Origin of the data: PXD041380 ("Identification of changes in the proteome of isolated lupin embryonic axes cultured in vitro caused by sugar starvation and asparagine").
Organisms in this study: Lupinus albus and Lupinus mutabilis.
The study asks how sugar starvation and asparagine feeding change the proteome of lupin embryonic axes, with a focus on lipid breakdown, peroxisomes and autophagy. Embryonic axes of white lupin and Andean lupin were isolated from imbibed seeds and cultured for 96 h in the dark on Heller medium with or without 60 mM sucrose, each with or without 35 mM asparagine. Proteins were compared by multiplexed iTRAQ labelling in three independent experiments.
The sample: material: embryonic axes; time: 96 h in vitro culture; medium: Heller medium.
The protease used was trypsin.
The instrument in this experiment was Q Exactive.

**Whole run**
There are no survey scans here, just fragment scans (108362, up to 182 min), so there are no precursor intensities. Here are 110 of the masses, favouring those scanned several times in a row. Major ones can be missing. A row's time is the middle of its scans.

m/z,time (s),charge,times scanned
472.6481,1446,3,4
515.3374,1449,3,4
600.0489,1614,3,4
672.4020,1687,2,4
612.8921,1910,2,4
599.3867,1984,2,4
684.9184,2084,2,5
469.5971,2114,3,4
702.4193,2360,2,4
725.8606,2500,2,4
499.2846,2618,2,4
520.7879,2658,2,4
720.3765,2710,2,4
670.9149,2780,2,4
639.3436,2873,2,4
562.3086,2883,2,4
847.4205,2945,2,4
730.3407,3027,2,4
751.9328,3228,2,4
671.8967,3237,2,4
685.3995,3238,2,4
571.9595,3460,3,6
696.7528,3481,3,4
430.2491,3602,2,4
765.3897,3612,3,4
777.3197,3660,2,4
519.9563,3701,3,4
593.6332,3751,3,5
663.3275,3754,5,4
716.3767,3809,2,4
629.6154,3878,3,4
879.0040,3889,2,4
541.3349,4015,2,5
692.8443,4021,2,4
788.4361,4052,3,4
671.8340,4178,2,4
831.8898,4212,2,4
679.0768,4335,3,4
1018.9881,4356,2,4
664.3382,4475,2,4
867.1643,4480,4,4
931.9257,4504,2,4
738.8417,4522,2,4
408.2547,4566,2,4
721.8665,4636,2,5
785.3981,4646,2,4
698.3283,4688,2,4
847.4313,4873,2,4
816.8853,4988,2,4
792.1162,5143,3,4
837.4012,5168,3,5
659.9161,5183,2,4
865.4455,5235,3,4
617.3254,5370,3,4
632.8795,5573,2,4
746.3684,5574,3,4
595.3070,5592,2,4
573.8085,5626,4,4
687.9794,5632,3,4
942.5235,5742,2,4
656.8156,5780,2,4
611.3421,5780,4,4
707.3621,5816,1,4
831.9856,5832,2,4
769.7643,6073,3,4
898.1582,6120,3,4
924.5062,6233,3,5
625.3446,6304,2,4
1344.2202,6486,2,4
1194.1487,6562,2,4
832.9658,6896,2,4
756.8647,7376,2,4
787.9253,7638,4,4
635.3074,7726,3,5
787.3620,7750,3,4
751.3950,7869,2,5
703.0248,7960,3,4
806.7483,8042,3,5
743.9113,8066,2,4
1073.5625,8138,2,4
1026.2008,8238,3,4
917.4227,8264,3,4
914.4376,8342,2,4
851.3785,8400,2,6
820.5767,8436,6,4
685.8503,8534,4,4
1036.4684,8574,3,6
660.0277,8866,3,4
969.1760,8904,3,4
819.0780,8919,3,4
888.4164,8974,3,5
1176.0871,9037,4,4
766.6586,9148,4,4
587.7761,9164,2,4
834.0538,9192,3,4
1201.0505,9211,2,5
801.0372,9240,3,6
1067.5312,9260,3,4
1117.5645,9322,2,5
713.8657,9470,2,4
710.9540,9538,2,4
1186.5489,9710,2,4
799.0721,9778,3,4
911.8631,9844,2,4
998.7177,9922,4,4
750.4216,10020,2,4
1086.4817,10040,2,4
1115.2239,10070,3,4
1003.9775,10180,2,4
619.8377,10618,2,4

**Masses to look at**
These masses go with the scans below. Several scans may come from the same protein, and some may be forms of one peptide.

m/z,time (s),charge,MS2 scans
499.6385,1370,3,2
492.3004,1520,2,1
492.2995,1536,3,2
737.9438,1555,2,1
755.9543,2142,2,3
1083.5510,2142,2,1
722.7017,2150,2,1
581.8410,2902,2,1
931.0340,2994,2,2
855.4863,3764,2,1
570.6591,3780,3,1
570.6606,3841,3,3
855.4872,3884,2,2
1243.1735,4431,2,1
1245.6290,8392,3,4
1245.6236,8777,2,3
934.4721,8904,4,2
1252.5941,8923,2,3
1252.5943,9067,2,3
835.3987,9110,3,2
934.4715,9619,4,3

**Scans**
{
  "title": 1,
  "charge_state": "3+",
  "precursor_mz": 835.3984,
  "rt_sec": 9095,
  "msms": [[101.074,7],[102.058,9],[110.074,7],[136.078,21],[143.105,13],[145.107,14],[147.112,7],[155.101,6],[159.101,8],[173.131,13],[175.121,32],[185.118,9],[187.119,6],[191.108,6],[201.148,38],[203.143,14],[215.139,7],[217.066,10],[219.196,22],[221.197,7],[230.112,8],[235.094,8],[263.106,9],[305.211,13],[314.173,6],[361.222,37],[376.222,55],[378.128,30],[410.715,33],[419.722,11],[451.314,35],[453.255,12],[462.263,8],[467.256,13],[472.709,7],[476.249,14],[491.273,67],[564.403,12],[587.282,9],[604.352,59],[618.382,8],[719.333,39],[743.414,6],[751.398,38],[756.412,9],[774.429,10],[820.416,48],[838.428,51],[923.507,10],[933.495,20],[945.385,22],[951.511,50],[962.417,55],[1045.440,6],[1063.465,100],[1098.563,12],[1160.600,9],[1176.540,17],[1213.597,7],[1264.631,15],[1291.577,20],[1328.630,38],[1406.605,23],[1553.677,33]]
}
Call: (itraq8)-ADIM(ox)SIFDDLTQDDQDSVR - 99%
Peak identities:
175.121: y1
215.139: internal-LT
230.112: y4-NH3²⁺
305.211: intact tag
361.222: y3
378.128: internal-FDD
472.709: y8-H2O²⁺
476.249: y4
491.273: b2
587.282: y5-NH3
604.352: b3
719.333: y6
751.398: b4
774.429: b5-CH4SO
820.416: b5-H2O
838.428: b5
933.495: b6-H2O
945.385: y8-NH3
951.511: b6
962.417: y8
1045.440: y9-H2O
1063.465: y9
1098.563: b7
1176.540: y10
1213.597: b8
1264.631: b9-CH4SO
1291.577: y11
1328.630: b9
1406.605: y12
1553.677: y13

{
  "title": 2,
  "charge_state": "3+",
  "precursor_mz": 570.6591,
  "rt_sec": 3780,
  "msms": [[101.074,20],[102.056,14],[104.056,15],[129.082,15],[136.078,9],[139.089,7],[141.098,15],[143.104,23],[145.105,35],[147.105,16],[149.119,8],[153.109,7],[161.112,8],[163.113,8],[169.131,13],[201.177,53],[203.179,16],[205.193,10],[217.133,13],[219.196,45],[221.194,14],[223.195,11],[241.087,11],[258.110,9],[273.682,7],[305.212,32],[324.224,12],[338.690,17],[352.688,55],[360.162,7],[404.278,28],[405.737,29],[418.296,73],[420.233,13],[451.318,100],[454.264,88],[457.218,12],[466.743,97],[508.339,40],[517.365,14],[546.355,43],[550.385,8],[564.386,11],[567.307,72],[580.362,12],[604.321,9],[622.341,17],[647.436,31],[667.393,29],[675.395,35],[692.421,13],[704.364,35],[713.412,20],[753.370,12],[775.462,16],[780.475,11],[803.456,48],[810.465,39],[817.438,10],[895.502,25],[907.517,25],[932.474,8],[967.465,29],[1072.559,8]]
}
Call: (itraq8)-LQEQPPFDK(itraq8) - 99%
Peak identities:
102.056: immonium E
305.212: intact tag
405.737: y4²⁺
418.296: b1
451.318: y1
454.264: y5²⁺
546.355: b2
675.395: b3
713.412: y3
775.462: a4
803.456: b4
810.465: y4
907.517: y5
Probable second peptide in the scan: (itraq8)-FDHIDISEK(itraq8) (3+, m/z 571.32): b2 567.307, y2 580.362, y3 667.393, b3 704.364, y4 780.475, y5 895.502, b5 932.474

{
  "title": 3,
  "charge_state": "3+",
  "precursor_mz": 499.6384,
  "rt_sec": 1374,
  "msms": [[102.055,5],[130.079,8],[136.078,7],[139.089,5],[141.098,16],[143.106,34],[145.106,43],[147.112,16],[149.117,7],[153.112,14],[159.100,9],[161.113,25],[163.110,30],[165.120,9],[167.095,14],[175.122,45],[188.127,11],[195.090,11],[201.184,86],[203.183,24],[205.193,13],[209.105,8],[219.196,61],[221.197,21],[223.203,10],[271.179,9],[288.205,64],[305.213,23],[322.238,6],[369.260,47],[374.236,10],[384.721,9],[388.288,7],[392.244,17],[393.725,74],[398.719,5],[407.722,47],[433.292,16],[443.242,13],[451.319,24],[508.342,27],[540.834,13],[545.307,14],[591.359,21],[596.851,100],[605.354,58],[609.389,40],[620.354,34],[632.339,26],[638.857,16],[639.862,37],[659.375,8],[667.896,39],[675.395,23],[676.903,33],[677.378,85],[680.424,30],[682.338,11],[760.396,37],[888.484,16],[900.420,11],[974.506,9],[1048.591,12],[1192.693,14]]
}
Call: (itraq8)-K(itraq8)QSAGELR - 99%
Peak identities:
102.055: immonium E
175.122: y1
271.179: y2-NH3
288.205: y2
305.213: intact tag
369.260: b1²⁺
433.292: b2²⁺
540.834: b5²⁺
545.307: y5
596.851: b6-NH3²⁺
605.354: b6²⁺
632.339: y6
760.396: y7
1192.693: b6-NH3

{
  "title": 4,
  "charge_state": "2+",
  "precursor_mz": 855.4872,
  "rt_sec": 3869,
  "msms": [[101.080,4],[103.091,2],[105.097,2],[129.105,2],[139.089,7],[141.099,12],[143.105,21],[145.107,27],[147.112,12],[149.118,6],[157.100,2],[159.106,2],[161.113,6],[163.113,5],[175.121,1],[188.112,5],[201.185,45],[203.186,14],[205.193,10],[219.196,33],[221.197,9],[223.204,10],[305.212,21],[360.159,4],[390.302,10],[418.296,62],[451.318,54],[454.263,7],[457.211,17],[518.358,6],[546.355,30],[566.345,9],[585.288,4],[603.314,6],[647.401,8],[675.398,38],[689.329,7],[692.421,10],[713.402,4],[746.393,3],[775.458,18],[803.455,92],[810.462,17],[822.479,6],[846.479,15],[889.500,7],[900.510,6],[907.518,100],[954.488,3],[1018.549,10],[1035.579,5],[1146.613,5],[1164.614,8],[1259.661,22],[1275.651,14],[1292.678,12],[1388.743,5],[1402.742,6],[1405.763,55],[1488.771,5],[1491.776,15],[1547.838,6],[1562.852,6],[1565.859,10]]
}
The same neutral mass as scan 2, at another charge. Shared peaks include scan 2's b1, b2, b3, b4, y1, y4, y5 and y5²⁺.
Call: (itraq8)-LQEQPPFDK(itraq8) - 99%
Peak identities:
305.212: intact tag
390.302: a1
418.296: b1
451.318: y1
454.263: y5²⁺
457.211: internal-PPFD
518.358: a2
546.355: b2
566.345: y2
647.401: a3
675.398: b3
775.458: a4
803.455: b4
810.462: y4
846.479: precursor-H2O²⁺
889.500: y5-H2O
900.510: b5
907.518: y5
1018.549: y6-NH3
1035.579: y6
1146.613: y7-H2O
1164.614: y7
1259.661: b8
1275.651: y8-NH3
1292.678: y8

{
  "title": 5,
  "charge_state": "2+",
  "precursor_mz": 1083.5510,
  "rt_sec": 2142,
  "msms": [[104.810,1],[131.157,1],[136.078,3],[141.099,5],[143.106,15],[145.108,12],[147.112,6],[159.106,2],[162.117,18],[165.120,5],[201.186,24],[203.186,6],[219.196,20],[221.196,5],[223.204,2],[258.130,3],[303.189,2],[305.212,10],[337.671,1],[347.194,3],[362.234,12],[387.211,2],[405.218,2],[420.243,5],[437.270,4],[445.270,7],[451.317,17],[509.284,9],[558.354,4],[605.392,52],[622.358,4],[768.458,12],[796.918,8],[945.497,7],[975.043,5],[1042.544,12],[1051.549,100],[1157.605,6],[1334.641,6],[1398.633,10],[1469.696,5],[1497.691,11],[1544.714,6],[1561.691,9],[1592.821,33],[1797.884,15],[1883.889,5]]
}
Call: (itraq8)-GM(ox)IGSNESSTNYPGK(itraq8) - 90%
Peak identities:
136.078: immonium Y
305.212: intact tag
362.234: b1
445.270: b2-CH4SO
451.317: y1
558.354: b3-CH4SO
605.392: y3
622.358: b3
768.458: y4
945.497: b7-CH4SO
1051.549: precursor-CH4SO²⁺
1157.605: y8
1334.641: b11-CH4SO
1398.633: b11
1469.696: y11-H2O
1544.714: b12-NH3
1561.691: b12

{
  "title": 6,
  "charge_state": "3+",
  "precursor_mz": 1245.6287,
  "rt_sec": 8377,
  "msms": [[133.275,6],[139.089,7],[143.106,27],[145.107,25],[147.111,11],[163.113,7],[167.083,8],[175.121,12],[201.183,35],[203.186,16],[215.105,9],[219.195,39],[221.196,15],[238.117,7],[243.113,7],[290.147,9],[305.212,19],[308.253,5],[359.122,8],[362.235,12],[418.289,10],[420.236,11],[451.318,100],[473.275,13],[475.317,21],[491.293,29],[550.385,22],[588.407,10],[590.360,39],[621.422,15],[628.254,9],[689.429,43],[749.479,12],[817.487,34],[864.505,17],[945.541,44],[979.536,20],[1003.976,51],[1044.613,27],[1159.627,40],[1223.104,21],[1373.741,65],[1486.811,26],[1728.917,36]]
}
Call: (itraq8)-WVVQGAVDVDIGANPSAEGGEDEGVDDQAVK(itraq8) - 99%
Peak identities:
305.212: intact tag
359.122: internal-DDQ
451.318: y1
491.293: b1
550.385: y2
590.360: b2
621.422: y3
689.429: b3
749.479: y4
817.487: b4
864.505: y5
945.541: b6
979.536: y6
1003.976: y17²⁺
1044.613: b7
1373.741: b10
1486.811: b11
1728.917: b14

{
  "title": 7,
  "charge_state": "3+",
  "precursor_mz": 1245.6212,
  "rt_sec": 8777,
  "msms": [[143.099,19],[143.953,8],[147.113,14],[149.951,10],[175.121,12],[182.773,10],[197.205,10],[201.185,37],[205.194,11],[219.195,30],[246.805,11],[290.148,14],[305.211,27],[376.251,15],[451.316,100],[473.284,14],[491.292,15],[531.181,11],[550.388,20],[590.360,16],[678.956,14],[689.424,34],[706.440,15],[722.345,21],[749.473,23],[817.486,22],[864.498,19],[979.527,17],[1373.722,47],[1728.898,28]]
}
Same precursor as scan 6, but 7 min later. Shared peaks include scan 6's b4, b10, b14, y1, y2, y4, y5 and y6.
Call: (itraq8)-WVVQGAVDVDIGANPSAEGGEDEGVDDQAVK(itraq8) - 90%
Peak identities:
305.211: intact tag
451.316: y1
491.292: b1
550.388: y2
590.360: b2
689.424: b3
749.473: y4
817.486: b4
864.498: y5
979.527: y6
1373.722: b10
1728.898: b14

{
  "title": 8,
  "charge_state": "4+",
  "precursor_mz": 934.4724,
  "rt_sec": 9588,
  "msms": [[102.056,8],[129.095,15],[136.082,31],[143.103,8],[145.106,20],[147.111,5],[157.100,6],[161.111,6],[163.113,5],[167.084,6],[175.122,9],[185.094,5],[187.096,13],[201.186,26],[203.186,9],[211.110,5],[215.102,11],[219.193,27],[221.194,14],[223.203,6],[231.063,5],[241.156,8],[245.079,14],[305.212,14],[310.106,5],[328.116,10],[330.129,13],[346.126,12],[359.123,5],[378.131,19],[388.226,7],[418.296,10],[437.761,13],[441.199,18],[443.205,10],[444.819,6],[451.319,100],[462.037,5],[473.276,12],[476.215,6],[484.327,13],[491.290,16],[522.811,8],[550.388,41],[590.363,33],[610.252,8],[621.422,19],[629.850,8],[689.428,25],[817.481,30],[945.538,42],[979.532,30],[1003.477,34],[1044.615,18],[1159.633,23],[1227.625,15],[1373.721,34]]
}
Same neutral mass as scan 6, in a different charge state, but 20 min later. Shared peaks include scan 6's b4, b6, b7, b10, y1, y2, y3 and y6.
Call: (itraq8)-WVVQGAVDVDIGANPSAEGGEDEGVDDQAVK(itraq8) - 90%
Peak identities:
102.056: immonium E
215.102: internal-VD
305.212: intact tag
330.129: internal-DVD
451.319: y1
491.290: b1
550.388: y2
590.363: b2
621.422: y3
689.428: b3
817.481: b4
945.538: b6
979.532: y6
1044.615: b7
1159.633: b8
1373.721: b10

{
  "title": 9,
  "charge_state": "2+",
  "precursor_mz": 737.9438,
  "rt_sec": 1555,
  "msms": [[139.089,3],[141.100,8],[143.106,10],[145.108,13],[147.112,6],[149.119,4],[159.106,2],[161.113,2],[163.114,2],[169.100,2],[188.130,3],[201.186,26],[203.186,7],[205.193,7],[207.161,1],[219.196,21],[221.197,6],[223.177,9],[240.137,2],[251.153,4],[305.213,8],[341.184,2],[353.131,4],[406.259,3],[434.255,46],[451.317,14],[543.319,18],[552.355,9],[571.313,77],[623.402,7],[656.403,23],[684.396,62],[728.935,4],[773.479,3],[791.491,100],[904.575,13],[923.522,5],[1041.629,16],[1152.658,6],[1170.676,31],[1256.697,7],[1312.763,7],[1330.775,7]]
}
Call: (itraq8)-EHIPAATK(itraq8) - 99%
Peak identities:
305.213: intact tag
341.184: internal-PAAT
406.259: a1
434.255: b1
451.317: y1
543.319: a2
571.313: b2
623.402: y3
656.403: a3
684.396: b3
728.935: precursor-H2O²⁺
773.479: y5-H2O
791.491: y5
904.575: y6
923.522: b6
1041.629: y7

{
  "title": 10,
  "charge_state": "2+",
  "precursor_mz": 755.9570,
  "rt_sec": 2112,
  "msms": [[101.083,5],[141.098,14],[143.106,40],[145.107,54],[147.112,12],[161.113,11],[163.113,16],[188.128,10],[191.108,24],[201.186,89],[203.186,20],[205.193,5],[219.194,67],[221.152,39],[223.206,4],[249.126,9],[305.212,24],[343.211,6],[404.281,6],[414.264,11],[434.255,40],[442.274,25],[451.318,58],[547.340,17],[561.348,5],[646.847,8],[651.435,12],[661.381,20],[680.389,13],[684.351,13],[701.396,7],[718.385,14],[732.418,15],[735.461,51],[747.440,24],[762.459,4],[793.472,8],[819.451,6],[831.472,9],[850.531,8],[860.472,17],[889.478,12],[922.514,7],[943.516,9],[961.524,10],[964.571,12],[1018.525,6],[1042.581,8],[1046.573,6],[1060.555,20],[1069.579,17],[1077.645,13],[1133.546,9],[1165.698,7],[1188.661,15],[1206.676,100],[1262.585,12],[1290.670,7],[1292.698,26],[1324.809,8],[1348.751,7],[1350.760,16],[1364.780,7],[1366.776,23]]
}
Call: (itraq8)-ELNAQTVK(itraq8) - 99%
Peak identities:
305.212: intact tag
434.255: b1
451.318: y1
547.340: b2
651.435: y3
661.381: b3
732.418: b4
747.440: precursor-NH3²⁺
762.459: y4-NH3
850.531: y5
860.472: b5
943.516: b6-H2O
961.524: b6
964.571: y6
1042.581: b7-H2O
1077.645: y7
Probable second peptide in the scan: (itraq8)-HFEIGGDK(itraq8) (2+, m/z 755.93): y4 680.389, b3 718.385, y5 793.472, y6 922.514, y7 1069.579

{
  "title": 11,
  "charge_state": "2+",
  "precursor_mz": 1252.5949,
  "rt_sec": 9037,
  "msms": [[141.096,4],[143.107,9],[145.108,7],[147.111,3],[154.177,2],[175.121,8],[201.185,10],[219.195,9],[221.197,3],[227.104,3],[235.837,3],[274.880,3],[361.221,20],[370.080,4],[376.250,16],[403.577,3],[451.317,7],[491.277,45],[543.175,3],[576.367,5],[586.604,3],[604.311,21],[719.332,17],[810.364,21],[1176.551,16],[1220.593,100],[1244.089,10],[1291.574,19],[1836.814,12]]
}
Same neutral mass as scan 1, in a different charge state. Recurring here: scan 1's b2, y1, y3, y6, y10 and y11.
Call: (itraq8)-ADIM(ox)SIFDDLTQDDQDSVR - 90%
Peak identities:
175.121: y1
361.221: y3
376.250: b1
491.277: b2
576.367: a3
604.311: y5
719.332: y6
1176.551: y10
1220.593: precursor-CH4SO²⁺
1244.089: precursor-NH3²⁺
1291.574: y11

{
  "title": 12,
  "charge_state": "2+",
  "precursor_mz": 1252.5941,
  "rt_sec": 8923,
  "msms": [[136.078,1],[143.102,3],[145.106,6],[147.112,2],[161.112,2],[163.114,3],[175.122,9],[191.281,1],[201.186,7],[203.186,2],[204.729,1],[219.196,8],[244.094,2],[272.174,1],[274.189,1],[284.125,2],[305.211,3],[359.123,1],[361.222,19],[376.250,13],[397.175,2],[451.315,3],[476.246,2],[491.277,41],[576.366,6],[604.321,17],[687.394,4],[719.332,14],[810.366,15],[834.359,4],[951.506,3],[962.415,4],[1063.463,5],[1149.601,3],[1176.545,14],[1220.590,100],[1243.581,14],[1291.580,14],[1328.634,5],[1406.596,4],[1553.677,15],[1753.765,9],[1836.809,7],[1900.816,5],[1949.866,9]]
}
The same neutral mass as scan 1, in a different charge state, but 3 min earlier. Recurring here: scan 1's y4, y6, y8, y9, y10, y11, y12 and y13.
Call: (itraq8)-ADIM(ox)SIFDDLTQDDQDSVR - 99%
Peak identities:
175.122: y1
244.094: internal-QD
274.189: y2
305.211: intact tag
361.222: y3
376.250: b1
476.246: y4
491.277: b2
576.366: a3
687.394: b4-CH4SO
719.332: y6
834.359: y7
951.506: b6
962.415: y8
1063.463: y9
1176.545: y10
1220.590: precursor-CH4SO²⁺
1243.581: precursor-H2O²⁺
1291.580: y11
1328.634: b9
1406.596: y12
1553.677: y13
1753.765: y15
1900.816: y16

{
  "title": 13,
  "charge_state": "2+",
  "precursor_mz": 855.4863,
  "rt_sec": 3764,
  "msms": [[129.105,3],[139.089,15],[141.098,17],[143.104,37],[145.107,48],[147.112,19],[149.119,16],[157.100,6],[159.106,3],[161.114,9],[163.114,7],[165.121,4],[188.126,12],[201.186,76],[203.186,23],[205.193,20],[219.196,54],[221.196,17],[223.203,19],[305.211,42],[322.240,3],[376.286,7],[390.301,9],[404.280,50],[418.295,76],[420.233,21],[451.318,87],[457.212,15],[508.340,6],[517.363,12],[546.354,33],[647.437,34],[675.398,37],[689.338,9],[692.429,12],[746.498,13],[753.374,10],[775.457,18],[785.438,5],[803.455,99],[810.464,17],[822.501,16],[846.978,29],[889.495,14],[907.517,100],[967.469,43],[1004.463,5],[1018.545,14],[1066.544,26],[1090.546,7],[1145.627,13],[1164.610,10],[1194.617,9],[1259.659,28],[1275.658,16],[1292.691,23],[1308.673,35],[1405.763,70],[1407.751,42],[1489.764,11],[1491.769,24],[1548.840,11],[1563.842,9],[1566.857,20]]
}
Same precursor as scan 4, but 2 min earlier. The peaks in common include that scan's b2, b3, b4, b8, y1, y4, y5 and y7.
Call: (itraq8)-LQEQPPFDK(itraq8) - 99%
Peak identities:
305.211: intact tag
390.301: a1
418.295: b1
451.318: y1
546.354: b2
675.398: b3
775.457: a4
785.438: b4-H2O
803.455: b4
810.464: y4
846.978: precursor-NH3²⁺
907.517: y5
1018.545: y6-NH3
1164.610: y7
1259.659: b8
1275.658: y8-NH3

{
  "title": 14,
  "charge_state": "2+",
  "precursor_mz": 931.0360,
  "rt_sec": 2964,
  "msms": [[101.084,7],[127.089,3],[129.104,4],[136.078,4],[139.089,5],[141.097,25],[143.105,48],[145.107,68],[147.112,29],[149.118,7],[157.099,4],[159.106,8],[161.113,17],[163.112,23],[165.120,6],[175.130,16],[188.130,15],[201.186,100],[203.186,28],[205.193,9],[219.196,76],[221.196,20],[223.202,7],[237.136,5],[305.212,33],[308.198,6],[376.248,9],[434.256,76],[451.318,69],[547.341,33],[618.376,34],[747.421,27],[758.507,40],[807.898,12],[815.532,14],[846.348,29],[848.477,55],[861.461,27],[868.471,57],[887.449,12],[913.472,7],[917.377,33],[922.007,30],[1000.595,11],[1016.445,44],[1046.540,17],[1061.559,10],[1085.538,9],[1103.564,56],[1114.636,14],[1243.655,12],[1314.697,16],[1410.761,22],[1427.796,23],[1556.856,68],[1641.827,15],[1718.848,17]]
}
Call: (itraq8)-ELAENAGGGPPIK(itraq8) - 99%
Peak identities:
305.212: intact tag
308.198: internal-PPI
434.256: b1
451.318: y1
547.341: b2
618.376: b3
747.421: b4
758.507: y4
815.532: y5
861.461: b5
1000.595: y8
1046.540: b8
1085.538: b9-H2O
1103.564: b9
1114.636: y9
1410.761: b12
1427.796: y12

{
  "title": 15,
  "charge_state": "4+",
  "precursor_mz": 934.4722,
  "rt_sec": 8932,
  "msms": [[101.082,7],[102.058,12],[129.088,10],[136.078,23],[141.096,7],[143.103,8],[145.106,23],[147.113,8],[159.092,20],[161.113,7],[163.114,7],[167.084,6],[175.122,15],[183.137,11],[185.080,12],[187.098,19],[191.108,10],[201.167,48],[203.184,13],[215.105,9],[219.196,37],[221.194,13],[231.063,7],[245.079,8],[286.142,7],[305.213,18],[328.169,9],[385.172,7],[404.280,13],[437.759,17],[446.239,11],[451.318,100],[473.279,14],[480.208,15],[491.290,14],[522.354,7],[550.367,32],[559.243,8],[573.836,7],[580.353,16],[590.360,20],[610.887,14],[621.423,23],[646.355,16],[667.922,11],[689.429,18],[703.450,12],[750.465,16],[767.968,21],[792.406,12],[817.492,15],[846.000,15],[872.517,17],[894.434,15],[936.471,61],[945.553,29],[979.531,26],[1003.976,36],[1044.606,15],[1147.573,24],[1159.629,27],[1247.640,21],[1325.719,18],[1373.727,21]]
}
Same precursor as scan 8, but 11 min earlier. The peaks in common include scan 8's b4, b6, b7, b8, b10, y1, y3 and y6.
Call: (itraq8)-WVVQGAVDVDIGANPSAEGGEDEGVDDQAVK(itraq8) - 90%
Peak identities:
159.092: immonium W
286.142: internal-AVD
305.213: intact tag
385.172: internal-PSAE
451.318: y1
491.290: b1
590.360: b2
621.423: y3
689.429: b3
817.492: b4
945.553: b6
979.531: y6
1003.976: y17²⁺
1044.606: b7
1159.629: b8
1247.640: y9-NH3
1373.727: b10

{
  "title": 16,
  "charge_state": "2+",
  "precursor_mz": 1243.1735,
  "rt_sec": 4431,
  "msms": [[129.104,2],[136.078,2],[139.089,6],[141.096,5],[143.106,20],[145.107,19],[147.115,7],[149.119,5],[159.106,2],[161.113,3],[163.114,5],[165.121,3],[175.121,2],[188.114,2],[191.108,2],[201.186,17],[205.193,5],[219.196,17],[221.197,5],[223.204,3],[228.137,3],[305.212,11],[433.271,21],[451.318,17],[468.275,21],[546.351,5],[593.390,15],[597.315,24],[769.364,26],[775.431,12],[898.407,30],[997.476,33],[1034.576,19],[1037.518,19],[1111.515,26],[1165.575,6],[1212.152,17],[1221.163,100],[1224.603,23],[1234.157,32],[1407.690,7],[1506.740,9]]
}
Call: none found

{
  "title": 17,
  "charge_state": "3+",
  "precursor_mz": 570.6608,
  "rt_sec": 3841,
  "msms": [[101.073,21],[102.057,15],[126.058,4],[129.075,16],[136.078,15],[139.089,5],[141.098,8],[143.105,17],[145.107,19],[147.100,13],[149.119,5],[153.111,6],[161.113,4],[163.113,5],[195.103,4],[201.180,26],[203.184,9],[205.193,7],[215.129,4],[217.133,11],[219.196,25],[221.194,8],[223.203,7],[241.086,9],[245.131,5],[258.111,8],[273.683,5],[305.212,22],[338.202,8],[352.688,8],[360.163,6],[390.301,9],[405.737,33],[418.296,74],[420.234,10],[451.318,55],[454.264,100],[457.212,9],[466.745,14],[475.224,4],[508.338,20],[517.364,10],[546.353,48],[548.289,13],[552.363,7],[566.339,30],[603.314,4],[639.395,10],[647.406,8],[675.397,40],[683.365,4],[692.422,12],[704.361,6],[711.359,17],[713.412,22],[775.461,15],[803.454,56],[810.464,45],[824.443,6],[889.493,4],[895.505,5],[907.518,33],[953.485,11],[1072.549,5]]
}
Same neutral mass as scan 4, in a different charge state and at about the same time. Shared peaks include that scan's b2, b3, b4, y1, y2, y4, y5 and y5²⁺.
Call: (itraq8)-LQEQPPFDK(itraq8) - 99%
Peak identities:
305.212: intact tag
390.301: a1
405.737: y4²⁺
418.296: b1
451.318: y1
454.264: y5²⁺
546.353: b2
566.339: y2
647.406: a3
675.397: b3
713.412: y3
775.461: a4
803.454: b4
810.464: y4
907.518: y5

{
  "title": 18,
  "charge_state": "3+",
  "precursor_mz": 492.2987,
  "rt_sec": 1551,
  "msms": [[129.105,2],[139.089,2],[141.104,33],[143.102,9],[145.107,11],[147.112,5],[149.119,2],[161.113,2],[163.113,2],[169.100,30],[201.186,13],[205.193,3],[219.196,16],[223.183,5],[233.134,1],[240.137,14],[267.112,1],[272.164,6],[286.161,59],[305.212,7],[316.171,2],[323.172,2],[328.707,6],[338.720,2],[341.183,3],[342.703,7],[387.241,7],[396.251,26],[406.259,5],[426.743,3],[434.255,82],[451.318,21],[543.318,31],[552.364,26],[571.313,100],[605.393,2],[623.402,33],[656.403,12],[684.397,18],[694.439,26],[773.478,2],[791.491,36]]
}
The same neutral mass as scan 9, in a different charge state and at about the same time. The peaks in common include scan 9's b1, b2, b3, y1, y3 and y5.
Call: (itraq8)-EHIPAATK(itraq8) - 99%
Peak identities:
286.161: b2²⁺
305.212: intact tag
338.720: y4-H2O²⁺
341.183: internal-PAAT
342.703: b3²⁺
387.241: y5-H2O²⁺
396.251: y5²⁺
406.259: a1
426.743: b5²⁺
434.255: b1
451.318: y1
543.318: a2
552.364: y2
571.313: b2
605.393: y3-H2O
623.402: y3
656.403: a3
684.397: b3
694.439: y4
773.478: y5-H2O
791.491: y5

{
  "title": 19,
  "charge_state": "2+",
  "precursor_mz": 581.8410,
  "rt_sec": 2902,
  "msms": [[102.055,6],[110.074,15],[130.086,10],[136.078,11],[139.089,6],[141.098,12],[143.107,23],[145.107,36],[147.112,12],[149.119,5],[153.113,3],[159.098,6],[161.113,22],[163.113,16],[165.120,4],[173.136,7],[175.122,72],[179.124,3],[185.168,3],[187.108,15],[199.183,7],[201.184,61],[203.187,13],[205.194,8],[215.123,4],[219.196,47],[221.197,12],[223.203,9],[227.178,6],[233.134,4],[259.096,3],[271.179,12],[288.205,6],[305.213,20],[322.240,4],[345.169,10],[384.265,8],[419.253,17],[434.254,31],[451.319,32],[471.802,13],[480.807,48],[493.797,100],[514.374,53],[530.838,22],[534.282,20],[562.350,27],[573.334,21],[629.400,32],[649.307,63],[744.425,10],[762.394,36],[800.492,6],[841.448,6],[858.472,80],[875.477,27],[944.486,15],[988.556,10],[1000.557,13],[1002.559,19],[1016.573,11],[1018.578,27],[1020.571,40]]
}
Call: (itraq8)-NDDILLR - 99%
Peak identities:
175.122: y1
271.179: y2-NH3
288.205: y2
305.213: intact tag
384.265: y3-NH3
419.253: b1
514.374: y4
534.282: b2
573.334: precursor-NH3²⁺
629.400: y5
649.307: b3
744.425: y6
762.394: b4
875.477: b5
988.556: b6

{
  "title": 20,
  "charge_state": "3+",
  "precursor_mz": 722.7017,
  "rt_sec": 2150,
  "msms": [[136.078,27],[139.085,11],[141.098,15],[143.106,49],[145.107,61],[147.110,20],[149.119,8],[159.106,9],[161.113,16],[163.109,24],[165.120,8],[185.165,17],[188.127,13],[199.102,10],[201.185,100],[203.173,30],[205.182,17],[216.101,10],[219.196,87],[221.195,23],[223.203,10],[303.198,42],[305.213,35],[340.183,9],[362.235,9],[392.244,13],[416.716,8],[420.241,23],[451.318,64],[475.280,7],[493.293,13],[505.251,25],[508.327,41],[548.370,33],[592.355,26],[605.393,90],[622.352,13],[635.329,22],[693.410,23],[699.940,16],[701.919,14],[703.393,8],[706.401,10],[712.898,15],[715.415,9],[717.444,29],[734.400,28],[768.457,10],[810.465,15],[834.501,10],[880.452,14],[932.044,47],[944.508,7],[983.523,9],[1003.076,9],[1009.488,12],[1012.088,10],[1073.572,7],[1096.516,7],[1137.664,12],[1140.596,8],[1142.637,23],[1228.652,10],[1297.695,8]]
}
Same neutral mass as scan 5, in a different charge state and at about the same time. Shared peaks include scan 5's b1, b3, y1, y3 and y4.
Call: (itraq8)-GM(ox)IGSNESSTNYPGK(itraq8) - 99%
Peak identities:
136.078: immonium Y
303.198: y3²⁺
305.213: intact tag
362.235: b1
451.318: y1
605.393: y3
622.352: b3
768.457: y4
880.452: b6
1009.488: b7
1096.516: b8
1140.596: y8-NH3

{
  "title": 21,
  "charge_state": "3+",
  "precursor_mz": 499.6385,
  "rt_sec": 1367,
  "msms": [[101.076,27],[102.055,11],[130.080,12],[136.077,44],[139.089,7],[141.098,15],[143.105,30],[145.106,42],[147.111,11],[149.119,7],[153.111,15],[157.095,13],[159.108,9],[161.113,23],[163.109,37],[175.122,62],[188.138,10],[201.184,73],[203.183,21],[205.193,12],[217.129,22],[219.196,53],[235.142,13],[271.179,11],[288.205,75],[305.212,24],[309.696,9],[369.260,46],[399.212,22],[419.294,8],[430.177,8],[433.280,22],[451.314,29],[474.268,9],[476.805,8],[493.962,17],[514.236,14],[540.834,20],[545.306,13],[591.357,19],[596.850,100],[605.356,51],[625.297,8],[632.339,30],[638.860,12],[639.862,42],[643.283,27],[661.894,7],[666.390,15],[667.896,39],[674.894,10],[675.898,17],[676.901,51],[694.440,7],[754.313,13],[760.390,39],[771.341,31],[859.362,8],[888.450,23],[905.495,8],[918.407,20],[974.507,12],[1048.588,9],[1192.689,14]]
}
Same precursor as scan 3 and at about the same time. Recurring here: scan 3's b1²⁺, b5²⁺, b6²⁺, y1, y2, y5, y6 and y7.
Call: (itraq8)-K(itraq8)QSAGELR - 99%
Peak identities:
102.055: immonium E
175.122: y1
271.179: y2-NH3
288.205: y2
305.212: intact tag
369.260: b1²⁺
474.268: y4
476.805: b3²⁺
493.962: precursor-NH3³⁺
540.834: b5²⁺
545.306: y5
596.850: b6-NH3²⁺
605.356: b6²⁺
632.339: y6
661.894: b7²⁺
760.390: y7
1192.689: b6-NH3

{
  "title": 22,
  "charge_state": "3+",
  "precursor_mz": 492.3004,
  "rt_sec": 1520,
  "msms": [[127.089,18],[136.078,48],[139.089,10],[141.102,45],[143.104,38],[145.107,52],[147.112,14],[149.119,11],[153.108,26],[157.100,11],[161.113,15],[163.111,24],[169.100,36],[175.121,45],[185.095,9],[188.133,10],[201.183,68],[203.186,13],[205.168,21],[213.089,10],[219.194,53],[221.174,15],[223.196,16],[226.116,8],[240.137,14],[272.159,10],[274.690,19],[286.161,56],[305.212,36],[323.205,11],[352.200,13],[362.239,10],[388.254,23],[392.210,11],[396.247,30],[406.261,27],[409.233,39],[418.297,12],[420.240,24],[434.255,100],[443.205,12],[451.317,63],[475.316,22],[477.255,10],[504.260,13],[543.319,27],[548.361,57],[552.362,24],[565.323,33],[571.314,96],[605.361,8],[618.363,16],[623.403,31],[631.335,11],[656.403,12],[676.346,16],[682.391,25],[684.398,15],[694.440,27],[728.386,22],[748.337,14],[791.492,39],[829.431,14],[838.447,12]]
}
The same precursor as scan 18. Shared peaks include that scan's b2²⁺, b3, y1, y2, y3, y4, y5 and y5²⁺.
Call: (itraq8)-EHIPAATK(itraq8) - 99%
Peak identities:
286.161: b2²⁺
305.212: intact tag
396.247: y5²⁺
406.261: a1
434.255: b1
451.317: y1
543.319: a2
552.362: y2
571.314: b2
623.403: y3
656.403: a3
684.398: b3
694.440: y4
791.492: y5

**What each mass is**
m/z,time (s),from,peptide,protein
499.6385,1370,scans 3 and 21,(itraq8)-K(itraq8)QSAGELR,"Putative aminoacyltransferase, E1 ubiquitin-activating enzyme (A0A6A4QM79)"
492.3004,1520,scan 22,(itraq8)-EHIPAATK(itraq8),Translationally-controlled tumor protein homolog (A0AAV1XVV2)
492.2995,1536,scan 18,(itraq8)-EHIPAATK(itraq8),Translationally-controlled tumor protein homolog (A0AAV1XVV2)
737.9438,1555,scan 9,(itraq8)-EHIPAATK(itraq8),Translationally-controlled tumor protein homolog (A0AAV1XVV2)
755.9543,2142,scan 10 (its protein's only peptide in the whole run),(itraq8)-ELNAQTVK(itraq8),"Putative vacuolar protein sorting-associated protein 17, Vps17 (A0A6A4P9D6) (rests on one peptide)"
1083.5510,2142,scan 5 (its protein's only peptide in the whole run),(itraq8)-GM(ox)IGSNESSTNYPGK(itraq8),Phosphoglycerate mutase-like protein 1 (A0AAV1WEN0) (rests on one peptide)
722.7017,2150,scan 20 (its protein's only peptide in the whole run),(itraq8)-GM(ox)IGSNESSTNYPGK(itraq8),Phosphoglycerate mutase-like protein 1 (A0AAV1WEN0) (rests on one peptide)
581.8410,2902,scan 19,(itraq8)-NDDILLR,Phosphatase PP2A regulatory subunit A/Splicing factor 3B subunit 1-like HEAT repeat domain-containing protein (A0AAV1VTE9)
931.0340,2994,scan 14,(itraq8)-ELAENAGGGPPIK(itraq8),"Putative aminoacyltransferase, E1 ubiquitin-activating enzyme (A0A6A4QM79)"
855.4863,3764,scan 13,(itraq8)-LQEQPPFDK(itraq8),Translationally-controlled tumor protein homolog (A0AAV1XVV2)
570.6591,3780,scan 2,(itraq8)-LQEQPPFDK(itraq8),Translationally-controlled tumor protein homolog (A0AAV1XVV2)
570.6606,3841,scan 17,(itraq8)-LQEQPPFDK(itraq8),Translationally-controlled tumor protein homolog (A0AAV1XVV2)
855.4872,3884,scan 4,(itraq8)-LQEQPPFDK(itraq8),Translationally-controlled tumor protein homolog (A0AAV1XVV2)
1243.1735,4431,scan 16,not assigned,-
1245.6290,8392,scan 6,(itraq8)-WVVQGAVDVDIGANPSAEGGEDEGVDDQAVK(itraq8),Translationally-controlled tumor protein homolog (A0AAV1XVV2)
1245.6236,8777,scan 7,(itraq8)-WVVQGAVDVDIGANPSAEGGEDEGVDDQAVK(itraq8),Translationally-controlled tumor protein homolog (A0AAV1XVV2)
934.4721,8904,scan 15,(itraq8)-WVVQGAVDVDIGANPSAEGGEDEGVDDQAVK(itraq8),Translationally-controlled tumor protein homolog (A0AAV1XVV2)
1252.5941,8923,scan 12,(itraq8)-ADIM(ox)SIFDDLTQDDQDSVR,Phosphatase PP2A regulatory subunit A/Splicing factor 3B subunit 1-like HEAT repeat domain-containing protein (A0AAV1VTE9)
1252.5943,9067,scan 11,(itraq8)-ADIM(ox)SIFDDLTQDDQDSVR,Phosphatase PP2A regulatory subunit A/Splicing factor 3B subunit 1-like HEAT repeat domain-containing protein (A0AAV1VTE9)
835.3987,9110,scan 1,(itraq8)-ADIM(ox)SIFDDLTQDDQDSVR,Phosphatase PP2A regulatory subunit A/Splicing factor 3B subunit 1-like HEAT repeat domain-containing protein (A0AAV1VTE9)
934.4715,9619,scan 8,(itraq8)-WVVQGAVDVDIGANPSAEGGEDEGVDDQAVK(itraq8),Translationally-controlled tumor protein homolog (A0AAV1XVV2)

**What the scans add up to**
- Scans 1, 11, 12 and 19: 2 peptides of Phosphatase PP2A regulatory subunit A/Splicing factor 3B subunit 1-like HEAT repeat domain-containing protein (LLUT_LOCUS1339, A0AAV1VTE9, Lupinus luteus). These scans cover residues 18-24 and 199-217 of its 585 residues.
- Scans 2, 4, 6, 7, 8, 9, 13, 15, 17, 18 and 22: 3 peptides of Translationally-controlled tumor protein homolog (LLUT_LOCUS26864, A0AAV1XVV2, Lupinus luteus). These scans cover residues 35-65, 75-83 and 111-118 of its 167 residues.
- Scans 3, 14 and 21: 2 peptides of Putative aminoacyltransferase, E1 ubiquitin-activating enzyme (Lalb_Chr05g0227681, A0A6A4QM79, Lupinus albus). These scans cover residues 13-33 of its 183 residues.